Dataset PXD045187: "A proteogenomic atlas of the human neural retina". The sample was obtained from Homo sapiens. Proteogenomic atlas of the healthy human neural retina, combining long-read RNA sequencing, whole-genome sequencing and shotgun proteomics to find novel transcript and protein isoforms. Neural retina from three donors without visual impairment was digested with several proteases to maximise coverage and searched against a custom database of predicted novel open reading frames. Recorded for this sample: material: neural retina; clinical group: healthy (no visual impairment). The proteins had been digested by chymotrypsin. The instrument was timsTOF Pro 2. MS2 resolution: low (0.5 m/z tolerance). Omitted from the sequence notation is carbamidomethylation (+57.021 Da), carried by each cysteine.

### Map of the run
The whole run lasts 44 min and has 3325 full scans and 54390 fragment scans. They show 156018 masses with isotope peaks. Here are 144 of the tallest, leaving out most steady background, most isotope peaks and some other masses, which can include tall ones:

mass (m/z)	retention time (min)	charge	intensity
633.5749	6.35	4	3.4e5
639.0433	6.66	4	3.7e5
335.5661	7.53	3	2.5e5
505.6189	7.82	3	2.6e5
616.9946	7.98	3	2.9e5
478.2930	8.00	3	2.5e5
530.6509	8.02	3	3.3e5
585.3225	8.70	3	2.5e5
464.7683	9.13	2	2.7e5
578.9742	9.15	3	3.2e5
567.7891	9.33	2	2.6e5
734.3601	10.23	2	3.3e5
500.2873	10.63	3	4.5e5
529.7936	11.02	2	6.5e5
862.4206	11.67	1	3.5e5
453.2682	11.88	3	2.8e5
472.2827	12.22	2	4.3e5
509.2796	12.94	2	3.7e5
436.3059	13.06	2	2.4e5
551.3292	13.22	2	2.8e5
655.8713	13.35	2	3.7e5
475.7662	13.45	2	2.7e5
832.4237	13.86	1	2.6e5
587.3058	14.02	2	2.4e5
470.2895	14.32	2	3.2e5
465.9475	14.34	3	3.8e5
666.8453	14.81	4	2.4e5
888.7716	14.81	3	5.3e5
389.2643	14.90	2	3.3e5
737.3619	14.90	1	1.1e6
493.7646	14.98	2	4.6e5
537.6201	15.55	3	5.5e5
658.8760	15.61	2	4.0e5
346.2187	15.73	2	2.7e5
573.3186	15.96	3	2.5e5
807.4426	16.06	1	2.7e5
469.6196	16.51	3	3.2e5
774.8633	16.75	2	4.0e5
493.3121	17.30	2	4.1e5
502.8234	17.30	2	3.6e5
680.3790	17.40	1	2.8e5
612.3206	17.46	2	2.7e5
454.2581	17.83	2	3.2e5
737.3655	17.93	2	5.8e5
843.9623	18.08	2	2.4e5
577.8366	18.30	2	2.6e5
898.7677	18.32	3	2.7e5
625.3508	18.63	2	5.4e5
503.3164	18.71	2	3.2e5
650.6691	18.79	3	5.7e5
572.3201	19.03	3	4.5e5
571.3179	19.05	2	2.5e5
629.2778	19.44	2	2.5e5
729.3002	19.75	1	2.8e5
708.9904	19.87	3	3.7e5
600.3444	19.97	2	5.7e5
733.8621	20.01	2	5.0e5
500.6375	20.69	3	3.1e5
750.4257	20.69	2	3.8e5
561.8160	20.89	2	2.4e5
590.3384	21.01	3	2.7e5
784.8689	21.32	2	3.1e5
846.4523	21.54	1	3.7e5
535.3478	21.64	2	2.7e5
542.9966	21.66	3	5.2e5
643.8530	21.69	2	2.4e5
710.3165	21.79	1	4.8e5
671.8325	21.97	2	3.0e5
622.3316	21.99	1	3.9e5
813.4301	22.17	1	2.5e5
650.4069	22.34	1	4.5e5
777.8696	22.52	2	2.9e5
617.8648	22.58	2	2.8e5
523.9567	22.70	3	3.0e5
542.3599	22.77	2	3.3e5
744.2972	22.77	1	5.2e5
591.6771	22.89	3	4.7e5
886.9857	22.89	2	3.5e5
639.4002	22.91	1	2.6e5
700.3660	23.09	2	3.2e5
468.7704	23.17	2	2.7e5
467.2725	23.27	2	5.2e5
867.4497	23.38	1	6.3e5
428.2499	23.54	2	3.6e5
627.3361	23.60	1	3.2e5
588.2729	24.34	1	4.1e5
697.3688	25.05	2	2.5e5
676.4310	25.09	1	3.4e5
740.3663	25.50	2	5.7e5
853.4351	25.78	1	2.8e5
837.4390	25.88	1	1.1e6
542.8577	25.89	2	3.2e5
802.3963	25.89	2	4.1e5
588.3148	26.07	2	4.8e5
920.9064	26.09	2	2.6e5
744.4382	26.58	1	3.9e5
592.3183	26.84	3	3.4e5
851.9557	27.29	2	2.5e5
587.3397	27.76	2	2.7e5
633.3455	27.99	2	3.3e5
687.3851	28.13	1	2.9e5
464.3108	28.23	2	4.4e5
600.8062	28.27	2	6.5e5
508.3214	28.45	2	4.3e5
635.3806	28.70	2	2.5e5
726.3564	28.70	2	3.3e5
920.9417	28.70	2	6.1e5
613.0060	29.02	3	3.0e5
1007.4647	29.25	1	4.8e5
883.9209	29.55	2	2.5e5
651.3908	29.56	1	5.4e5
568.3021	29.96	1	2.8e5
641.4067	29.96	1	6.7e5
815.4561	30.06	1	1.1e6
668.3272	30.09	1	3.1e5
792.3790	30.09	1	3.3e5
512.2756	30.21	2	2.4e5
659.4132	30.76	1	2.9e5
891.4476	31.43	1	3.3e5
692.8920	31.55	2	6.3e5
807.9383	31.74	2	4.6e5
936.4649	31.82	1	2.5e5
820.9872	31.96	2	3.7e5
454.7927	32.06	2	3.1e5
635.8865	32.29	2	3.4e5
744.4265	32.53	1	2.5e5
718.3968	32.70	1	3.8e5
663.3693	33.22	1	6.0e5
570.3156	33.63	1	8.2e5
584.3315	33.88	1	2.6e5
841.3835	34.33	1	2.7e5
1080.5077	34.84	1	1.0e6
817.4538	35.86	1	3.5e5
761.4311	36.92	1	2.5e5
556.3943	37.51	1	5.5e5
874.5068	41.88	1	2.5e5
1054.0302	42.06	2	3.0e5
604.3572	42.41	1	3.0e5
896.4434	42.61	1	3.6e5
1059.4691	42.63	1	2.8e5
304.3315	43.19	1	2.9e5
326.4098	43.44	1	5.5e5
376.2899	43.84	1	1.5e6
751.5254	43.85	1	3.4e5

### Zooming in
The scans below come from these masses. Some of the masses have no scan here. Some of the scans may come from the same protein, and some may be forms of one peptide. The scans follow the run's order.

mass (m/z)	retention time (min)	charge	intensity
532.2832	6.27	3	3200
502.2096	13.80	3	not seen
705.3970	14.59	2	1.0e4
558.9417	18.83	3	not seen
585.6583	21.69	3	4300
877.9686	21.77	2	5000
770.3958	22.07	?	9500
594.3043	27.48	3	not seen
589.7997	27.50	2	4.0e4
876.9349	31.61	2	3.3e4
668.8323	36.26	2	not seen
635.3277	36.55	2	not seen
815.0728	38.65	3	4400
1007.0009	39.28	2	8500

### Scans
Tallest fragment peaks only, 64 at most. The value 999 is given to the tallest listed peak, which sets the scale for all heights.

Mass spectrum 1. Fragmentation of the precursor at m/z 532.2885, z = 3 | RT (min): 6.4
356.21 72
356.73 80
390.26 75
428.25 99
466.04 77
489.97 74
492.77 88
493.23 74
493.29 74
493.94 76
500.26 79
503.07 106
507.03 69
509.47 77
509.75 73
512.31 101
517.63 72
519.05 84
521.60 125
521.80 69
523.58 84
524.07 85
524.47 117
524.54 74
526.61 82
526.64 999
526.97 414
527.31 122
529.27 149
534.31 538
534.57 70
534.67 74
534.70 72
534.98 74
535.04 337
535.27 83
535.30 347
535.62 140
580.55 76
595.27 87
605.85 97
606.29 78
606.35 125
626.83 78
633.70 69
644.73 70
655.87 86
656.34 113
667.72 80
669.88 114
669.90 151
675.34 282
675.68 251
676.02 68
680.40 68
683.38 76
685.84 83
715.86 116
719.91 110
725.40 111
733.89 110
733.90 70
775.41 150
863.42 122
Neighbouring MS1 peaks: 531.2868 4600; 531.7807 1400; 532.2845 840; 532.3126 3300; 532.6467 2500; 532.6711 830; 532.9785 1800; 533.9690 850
Peptide: not identified

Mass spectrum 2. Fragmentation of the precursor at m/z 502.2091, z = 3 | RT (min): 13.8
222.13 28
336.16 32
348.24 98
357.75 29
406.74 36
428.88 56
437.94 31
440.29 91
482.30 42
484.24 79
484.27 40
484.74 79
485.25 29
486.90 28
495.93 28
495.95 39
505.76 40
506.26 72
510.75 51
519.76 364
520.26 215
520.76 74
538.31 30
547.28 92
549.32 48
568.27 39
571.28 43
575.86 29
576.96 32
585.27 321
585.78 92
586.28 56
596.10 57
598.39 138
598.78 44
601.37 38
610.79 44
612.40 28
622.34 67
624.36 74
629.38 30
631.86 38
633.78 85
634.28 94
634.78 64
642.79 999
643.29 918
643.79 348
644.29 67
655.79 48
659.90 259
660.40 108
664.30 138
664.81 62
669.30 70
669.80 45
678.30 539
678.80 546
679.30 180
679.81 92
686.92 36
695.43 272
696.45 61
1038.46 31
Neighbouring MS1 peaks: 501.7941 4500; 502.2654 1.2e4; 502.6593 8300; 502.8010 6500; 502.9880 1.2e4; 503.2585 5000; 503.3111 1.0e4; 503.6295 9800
Peptide: HDKRDAEDAMDAM 90%
Protein: Serine/arginine-rich splicing factor 2 (SRSF2, Q01130)
What each peak is:
- 336.16: y3
- 484.24: b8²⁺
- 519.76: b9²⁺
- 538.31: y5
- 585.27: b10²⁺
- 633.78: b11-H2O²⁺
- 642.79: b11²⁺
- 678.30: b12²⁺
- 1038.46: b9

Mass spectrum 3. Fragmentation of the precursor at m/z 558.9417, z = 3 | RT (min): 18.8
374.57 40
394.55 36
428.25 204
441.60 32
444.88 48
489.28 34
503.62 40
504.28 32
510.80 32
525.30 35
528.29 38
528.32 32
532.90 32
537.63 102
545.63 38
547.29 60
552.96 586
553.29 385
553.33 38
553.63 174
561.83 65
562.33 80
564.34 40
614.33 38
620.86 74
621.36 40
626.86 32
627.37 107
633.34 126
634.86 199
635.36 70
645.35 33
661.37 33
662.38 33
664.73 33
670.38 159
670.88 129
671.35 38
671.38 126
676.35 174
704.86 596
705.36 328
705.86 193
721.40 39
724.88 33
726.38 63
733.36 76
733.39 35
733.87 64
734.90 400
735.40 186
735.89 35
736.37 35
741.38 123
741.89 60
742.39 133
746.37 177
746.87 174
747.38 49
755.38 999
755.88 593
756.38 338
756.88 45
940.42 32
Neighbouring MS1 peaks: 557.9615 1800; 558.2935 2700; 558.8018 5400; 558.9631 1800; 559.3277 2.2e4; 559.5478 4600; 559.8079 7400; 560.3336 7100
Peptide: RAEAPPLEREDSGTF 99%
Protein: Interferon-inducible double-stranded RNA-dependent protein kinase activator A (PRKRA, O75569)
What each peak is:
- 428.25: b4
- 525.30: b5
- 552.96: prec-H2O³⁺
- 676.35: b12²⁺
- 704.86: b13²⁺
- 735.40: b7
- 746.37: b14-H2O²⁺
- 755.38: b14²⁺
- 940.42: y8

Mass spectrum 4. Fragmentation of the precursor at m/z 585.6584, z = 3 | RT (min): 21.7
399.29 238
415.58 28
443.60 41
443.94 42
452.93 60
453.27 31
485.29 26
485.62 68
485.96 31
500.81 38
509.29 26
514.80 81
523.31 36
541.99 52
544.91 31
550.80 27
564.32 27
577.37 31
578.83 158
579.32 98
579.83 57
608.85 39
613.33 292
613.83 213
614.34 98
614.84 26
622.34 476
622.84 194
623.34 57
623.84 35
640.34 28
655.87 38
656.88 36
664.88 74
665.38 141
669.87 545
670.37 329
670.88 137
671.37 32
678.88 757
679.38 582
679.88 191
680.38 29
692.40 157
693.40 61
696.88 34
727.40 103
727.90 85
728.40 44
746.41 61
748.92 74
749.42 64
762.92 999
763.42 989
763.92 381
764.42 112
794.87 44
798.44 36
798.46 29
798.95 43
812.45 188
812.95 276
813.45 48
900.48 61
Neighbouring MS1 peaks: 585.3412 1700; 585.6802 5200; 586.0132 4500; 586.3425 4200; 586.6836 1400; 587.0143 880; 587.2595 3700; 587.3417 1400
Peptide: VRHALDAHQQSIPAVL 99%
Protein: V-type proton ATPase subunit F (ATP6V1F, Q16864)
What each peak is:
- 399.29: y4
- 514.80: b9²⁺
- 577.37: b5
- 578.83: b10²⁺
- 613.33: b11-H2O²⁺
- 622.34: b11²⁺
- 669.87: b12-H2O²⁺
- 678.88: b12²⁺
- 692.40: b6
- 693.40: b6 M+1
- 727.40: y7 or b13²⁺
- 746.41: b7-NH3
- 762.92: b14²⁺
- 763.42: b7
- 812.45: b15²⁺
- 900.48: b8

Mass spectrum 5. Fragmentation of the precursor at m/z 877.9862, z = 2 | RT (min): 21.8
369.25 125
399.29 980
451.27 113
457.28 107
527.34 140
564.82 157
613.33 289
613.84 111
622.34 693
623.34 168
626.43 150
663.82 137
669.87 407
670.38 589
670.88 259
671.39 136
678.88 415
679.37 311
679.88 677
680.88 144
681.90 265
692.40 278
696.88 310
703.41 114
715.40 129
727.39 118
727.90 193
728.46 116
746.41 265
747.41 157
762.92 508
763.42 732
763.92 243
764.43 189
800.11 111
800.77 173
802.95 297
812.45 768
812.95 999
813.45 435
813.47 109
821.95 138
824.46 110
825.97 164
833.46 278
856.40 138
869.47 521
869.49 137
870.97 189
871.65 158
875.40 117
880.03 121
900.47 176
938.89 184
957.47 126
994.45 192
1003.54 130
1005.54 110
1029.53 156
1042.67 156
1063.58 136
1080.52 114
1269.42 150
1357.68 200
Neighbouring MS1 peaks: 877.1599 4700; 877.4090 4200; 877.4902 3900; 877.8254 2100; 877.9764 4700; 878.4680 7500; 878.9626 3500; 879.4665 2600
The same neutral mass as scan 4, in a different charge state and at about the same time. The peaks in common include that scan's b6, b7, b8, b11²⁺, b12²⁺, b14²⁺, b15²⁺ and y4.
Peptide: VRHALDAHQQSIPAVL 99%
Protein: V-type proton ATPase subunit F (ATP6V1F, Q16864)
What each peak is:
- 399.29: y4
- 622.34: b11²⁺
- 678.88: b12²⁺
- 681.90: y13²⁺
- 692.40: b6
- 727.39: y7
- 746.41: b7-NH3
- 747.41: b7-NH3 M+1
- 762.92: b14²⁺
- 763.42: b7
- 812.45: b15²⁺
- 869.47: prec-H2O²⁺
- 900.47: b8
- 1063.58: y10

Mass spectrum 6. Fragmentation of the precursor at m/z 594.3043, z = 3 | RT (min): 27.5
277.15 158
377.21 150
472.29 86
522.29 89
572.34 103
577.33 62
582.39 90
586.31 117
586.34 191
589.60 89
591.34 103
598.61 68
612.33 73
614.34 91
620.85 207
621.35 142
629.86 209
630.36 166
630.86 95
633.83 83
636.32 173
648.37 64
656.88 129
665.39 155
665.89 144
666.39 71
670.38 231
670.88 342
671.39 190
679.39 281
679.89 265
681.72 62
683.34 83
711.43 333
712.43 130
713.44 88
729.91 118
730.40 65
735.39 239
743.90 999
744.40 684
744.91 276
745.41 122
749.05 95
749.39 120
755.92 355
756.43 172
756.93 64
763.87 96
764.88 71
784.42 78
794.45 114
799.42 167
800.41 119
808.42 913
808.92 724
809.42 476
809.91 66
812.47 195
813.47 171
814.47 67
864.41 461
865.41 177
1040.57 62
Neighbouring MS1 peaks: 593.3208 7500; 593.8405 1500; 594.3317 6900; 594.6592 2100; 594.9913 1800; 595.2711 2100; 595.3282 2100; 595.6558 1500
Peptide: KKLDLDNSGSLSVEEF 99%
Protein: Calcineurin subunit B type 1 (PPP3R1, P63098)
What each peak is:
- 277.15: y2-H2O
- 577.33: b11-H2O²⁺
- 586.34: b11²⁺
- 598.61: b5
- 629.86: b12²⁺
- 679.39: b13²⁺
- 743.90: b14²⁺
- 799.42: b15-H2O²⁺ or a7
- 808.42: b15²⁺
- 1040.57: b10-H2O

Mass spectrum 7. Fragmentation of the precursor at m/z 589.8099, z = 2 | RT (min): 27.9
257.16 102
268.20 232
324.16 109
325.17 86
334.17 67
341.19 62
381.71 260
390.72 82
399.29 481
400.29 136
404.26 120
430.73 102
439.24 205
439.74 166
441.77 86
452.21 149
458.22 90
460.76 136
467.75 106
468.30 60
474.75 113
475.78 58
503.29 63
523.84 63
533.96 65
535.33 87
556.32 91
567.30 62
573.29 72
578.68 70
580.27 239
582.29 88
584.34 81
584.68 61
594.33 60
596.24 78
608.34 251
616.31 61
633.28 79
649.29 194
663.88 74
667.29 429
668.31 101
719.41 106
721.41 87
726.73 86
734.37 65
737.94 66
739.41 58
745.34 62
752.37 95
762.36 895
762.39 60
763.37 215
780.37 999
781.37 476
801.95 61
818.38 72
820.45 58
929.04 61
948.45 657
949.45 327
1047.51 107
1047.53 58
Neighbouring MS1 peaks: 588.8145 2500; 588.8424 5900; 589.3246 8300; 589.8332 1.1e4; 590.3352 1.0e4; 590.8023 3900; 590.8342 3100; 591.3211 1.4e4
Against scan 4, this peptide measures about 576.35 Da lighter. Shared peaks include that scan's y4. Shifted by that mass, divided by the ion's charge: scan 4's b8 to 324.16 (b3 here), b12²⁺ to 390.72 (b7²⁺ here), b14²⁺ to 474.75 (b9²⁺ here).
Peptide: DAHQQSIPAVL 99%
Protein: V-type proton ATPase subunit F (ATP6V1F, Q16864)
What each peak is:
- 324.16: b3
- 390.72: b7²⁺
- 399.29: y4
- 400.29: y4 M+1
- 439.24: b8²⁺
- 452.21: b4
- 474.75: b9²⁺
- 580.27: b5
- 649.29: b6-H2O
- 667.29: b6
- 668.31: b6 M+1
- 752.37: a7
- 762.36: b7-H2O
- 780.37: b7
- 781.37: b7 M+1
- 948.45: b9
- 949.45: b9 M+1
- 1047.51: b10

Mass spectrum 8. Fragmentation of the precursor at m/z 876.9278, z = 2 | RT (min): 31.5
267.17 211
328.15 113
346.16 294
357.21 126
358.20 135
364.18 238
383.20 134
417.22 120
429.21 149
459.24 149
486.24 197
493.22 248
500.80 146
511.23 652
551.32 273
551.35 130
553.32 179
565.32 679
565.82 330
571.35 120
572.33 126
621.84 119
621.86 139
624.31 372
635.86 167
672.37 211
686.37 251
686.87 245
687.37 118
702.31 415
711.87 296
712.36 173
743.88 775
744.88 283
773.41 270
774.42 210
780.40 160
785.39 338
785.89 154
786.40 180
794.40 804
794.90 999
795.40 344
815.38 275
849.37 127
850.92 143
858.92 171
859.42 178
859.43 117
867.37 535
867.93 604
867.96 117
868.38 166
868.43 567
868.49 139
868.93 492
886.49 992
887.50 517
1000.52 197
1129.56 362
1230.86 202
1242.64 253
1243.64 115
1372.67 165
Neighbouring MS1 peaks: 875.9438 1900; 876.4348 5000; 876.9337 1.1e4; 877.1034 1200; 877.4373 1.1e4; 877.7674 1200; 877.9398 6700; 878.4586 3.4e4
Peptide: VVEKDTTINEIEDTF 99%
Protein: V-type proton ATPase subunit F (ATP6V1F, Q16864)
What each peak is:
- 267.17: y2
- 328.15: b3
- 364.18: y3-H2O
- 493.22: y4-H2O
- 500.80: b9²⁺
- 511.23: y4
- 553.32: b5-H2O
- 565.32: b10²⁺
- 571.35: b5
- 621.86: b11²⁺
- 624.31: y5
- 672.37: b6
- 686.37: b12²⁺
- 743.88: b13²⁺
- 773.41: b7
- 794.40: b14²⁺
- 849.37: y7-H2O
- 867.37: y7
- 867.93: prec-H2O²⁺
- 886.49: b8
- 887.50: b8 M+1
- 1000.52: b9
- 1129.56: b10
- 1242.64: b11
- 1243.64: b11 M+1

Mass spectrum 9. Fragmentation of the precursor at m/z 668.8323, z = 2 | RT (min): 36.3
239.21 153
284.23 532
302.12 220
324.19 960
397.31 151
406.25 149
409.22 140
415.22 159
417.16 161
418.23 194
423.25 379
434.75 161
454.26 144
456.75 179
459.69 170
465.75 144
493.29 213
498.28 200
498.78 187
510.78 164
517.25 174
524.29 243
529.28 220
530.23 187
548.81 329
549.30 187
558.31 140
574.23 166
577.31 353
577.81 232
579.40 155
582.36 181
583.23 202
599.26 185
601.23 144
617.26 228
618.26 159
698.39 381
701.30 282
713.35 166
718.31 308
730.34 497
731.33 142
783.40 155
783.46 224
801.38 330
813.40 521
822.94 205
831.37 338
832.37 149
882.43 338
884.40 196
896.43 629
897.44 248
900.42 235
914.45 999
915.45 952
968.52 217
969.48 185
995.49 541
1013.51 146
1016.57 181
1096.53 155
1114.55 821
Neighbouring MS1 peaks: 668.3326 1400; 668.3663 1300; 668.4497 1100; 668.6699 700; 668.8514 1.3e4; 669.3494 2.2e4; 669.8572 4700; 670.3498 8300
Peptide: IAVIGDEDTVTGF 99%
Protein: V-type proton ATPase subunit F (ATP6V1F, Q16864)
What each peak is:
- 284.23: b3
- 324.19: y3
- 397.31: b4
- 423.25: y4
- 454.26: b5
- 524.29: y5
- 698.39: b7
- 813.40: b8
- 896.43: b9-H2O
- 897.44: b9-H2O M+1
- 914.45: b9
- 995.49: b10-H2O
- 1013.51: b10
- 1096.53: b11-H2O
- 1114.55: b11

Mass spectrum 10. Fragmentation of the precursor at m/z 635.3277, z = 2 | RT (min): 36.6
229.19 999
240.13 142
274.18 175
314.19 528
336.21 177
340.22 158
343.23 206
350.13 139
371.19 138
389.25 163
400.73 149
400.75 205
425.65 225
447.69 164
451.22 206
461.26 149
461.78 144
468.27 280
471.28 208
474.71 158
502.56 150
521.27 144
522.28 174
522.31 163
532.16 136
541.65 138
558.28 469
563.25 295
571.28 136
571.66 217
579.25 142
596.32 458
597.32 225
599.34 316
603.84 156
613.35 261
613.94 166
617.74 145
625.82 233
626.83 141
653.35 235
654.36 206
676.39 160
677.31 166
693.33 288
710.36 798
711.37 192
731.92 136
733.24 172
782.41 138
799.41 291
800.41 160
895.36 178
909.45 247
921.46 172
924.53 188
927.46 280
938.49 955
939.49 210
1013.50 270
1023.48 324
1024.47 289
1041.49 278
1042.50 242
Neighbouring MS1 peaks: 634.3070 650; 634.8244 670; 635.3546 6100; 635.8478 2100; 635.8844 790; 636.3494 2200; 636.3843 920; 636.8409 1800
Peptide: MSLPELQQNPL 99%
Protein: Calcineurin subunit B type 1 (PPP3R1, P63098)
What each peak is:
- 229.19: y2
- 314.19: b3-H2O
- 343.23: y3
- 471.28: y4
- 558.28: b5
- 599.34: y5
- 653.35: b6-H2O
- 782.41: b7-NH3
- 799.41: b7
- 800.41: b7 M+1
- 909.45: b8-H2O
- 921.46: y8-NH3
- 927.46: b8
- 938.49: y8
- 939.49: y8 M+1
- 1023.48: b9-H2O
- 1041.49: b9

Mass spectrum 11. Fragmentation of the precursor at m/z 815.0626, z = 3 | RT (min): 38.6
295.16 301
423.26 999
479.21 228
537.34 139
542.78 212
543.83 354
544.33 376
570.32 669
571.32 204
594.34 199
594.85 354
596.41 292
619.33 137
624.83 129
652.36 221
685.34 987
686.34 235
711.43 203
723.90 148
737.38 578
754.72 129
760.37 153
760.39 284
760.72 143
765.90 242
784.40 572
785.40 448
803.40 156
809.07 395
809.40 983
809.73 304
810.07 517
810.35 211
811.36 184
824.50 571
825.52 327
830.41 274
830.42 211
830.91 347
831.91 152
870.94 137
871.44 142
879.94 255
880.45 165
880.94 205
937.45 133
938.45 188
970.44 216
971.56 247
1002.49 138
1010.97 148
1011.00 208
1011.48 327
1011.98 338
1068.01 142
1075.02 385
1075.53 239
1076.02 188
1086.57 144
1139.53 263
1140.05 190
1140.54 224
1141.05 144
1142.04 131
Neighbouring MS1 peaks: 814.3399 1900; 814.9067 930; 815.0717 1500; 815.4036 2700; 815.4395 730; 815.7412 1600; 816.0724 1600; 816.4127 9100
Peptide: VQRVIDIFDTDGNGEVDFKEF 99%
Protein: Calcineurin subunit B type 1 (PPP3R1, P63098)
What each peak is:
- 295.16: y2
- 423.26: y3
- 542.78: y9²⁺
- 543.83: b9²⁺
- 570.32: y4
- 594.34: b10²⁺
- 596.41: b5
- 685.34: y5
- 686.34: y5 M+1
- 711.43: b6
- 760.39: b20³⁺
- 765.90: b14²⁺
- 784.40: y6
- 809.40: prec-H2O³⁺
- 824.50: b7
- 825.52: b7 M+1
- 830.41: b15²⁺
- 870.94: b16-H2O²⁺
- 879.94: b16²⁺
- 937.45: b17²⁺
- 970.44: y8
- 971.56: b8
- 1011.48: b18²⁺
- 1075.02: b19²⁺
- 1086.57: b9
- 1139.53: b20²⁺

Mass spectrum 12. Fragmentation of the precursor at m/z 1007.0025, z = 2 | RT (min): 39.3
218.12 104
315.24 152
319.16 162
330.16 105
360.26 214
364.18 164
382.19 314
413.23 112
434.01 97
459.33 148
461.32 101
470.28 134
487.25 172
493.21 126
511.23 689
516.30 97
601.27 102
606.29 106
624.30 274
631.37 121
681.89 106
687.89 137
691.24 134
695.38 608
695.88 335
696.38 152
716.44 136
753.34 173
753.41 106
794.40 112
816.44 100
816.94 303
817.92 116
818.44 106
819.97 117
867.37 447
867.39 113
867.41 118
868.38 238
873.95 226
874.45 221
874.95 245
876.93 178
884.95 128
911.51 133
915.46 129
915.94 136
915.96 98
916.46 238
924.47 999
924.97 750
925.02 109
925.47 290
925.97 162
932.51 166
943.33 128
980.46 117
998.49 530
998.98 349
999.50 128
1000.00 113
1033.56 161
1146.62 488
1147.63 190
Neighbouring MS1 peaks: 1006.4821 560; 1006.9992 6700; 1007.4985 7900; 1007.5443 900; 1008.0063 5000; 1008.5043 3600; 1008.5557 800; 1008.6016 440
Against scan 8, the neutral mass is about 260.15 Da heavier. Shared peaks include scan 8's y4, y5 and y7. Moved by the same mass, divided by the ion's charge: scan 8's b6 to 932.51 (b8 here), b7 to 1033.56 (b9 here), b8 to 1146.62 (b10 here), b10²⁺ to 695.38 (b12²⁺ here).
Peptide: FLVVEKDTTINEIEDTF 99%
Protein: V-type proton ATPase subunit F (ATP6V1F, Q16864)
What each peak is:
- 360.26: b3
- 364.18: y3-H2O
- 382.19: y3
- 459.33: b4
- 493.21: y4-H2O
- 511.23: y4
- 606.29: y5-H2O
- 624.30: y5
- 695.38: b12²⁺
- 716.44: b6
- 753.34: y6
- 867.37: y7
- 876.93: y15²⁺
- 915.46: b8-NH3
- 924.47: b16²⁺ or y16-H2O²⁺
- 932.51: b8
- 980.46: y8
- 998.49: prec-H2O²⁺
- 998.98: prec-NH3²⁺
- 1033.56: b9
- 1146.62: b10
- 1147.63: b10 M+1

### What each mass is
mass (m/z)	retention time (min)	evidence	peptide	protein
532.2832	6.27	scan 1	unassigned	-
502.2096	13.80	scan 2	HDKRDAEDAMDAM	SRSF2
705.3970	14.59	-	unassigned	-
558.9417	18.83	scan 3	RAEAPPLEREDSGTF	PRKRA
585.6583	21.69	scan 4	VRHALDAHQQSIPAVL	ATP6V1F
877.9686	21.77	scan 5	VRHALDAHQQSIPAVL	ATP6V1F
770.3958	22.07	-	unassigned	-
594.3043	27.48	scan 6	KKLDLDNSGSLSVEEF	PPP3R1
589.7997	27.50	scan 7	DAHQQSIPAVL	ATP6V1F
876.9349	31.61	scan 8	VVEKDTTINEIEDTF	ATP6V1F
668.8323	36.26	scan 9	IAVIGDEDTVTGF	ATP6V1F
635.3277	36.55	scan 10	MSLPELQQNPL	PPP3R1
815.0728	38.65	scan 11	VQRVIDIFDTDGNGEVDFKEF	PPP3R1
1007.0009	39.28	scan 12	FLVVEKDTTINEIEDTF	ATP6V1F

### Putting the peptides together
- Scans 4, 5, 7, 8, 9 and 12: 5 peptides of V-type proton ATPase subunit F (ATP6V1F, Q16864). These scans cover residues 8-20, 36-52 and 74-89 of its 119 residues.
- Scans 6, 10 and 11: 3 peptides of Calcineurin subunit B type 1 (PPP3R1, P63098). These scans cover residues 28-75 of its 170 residues.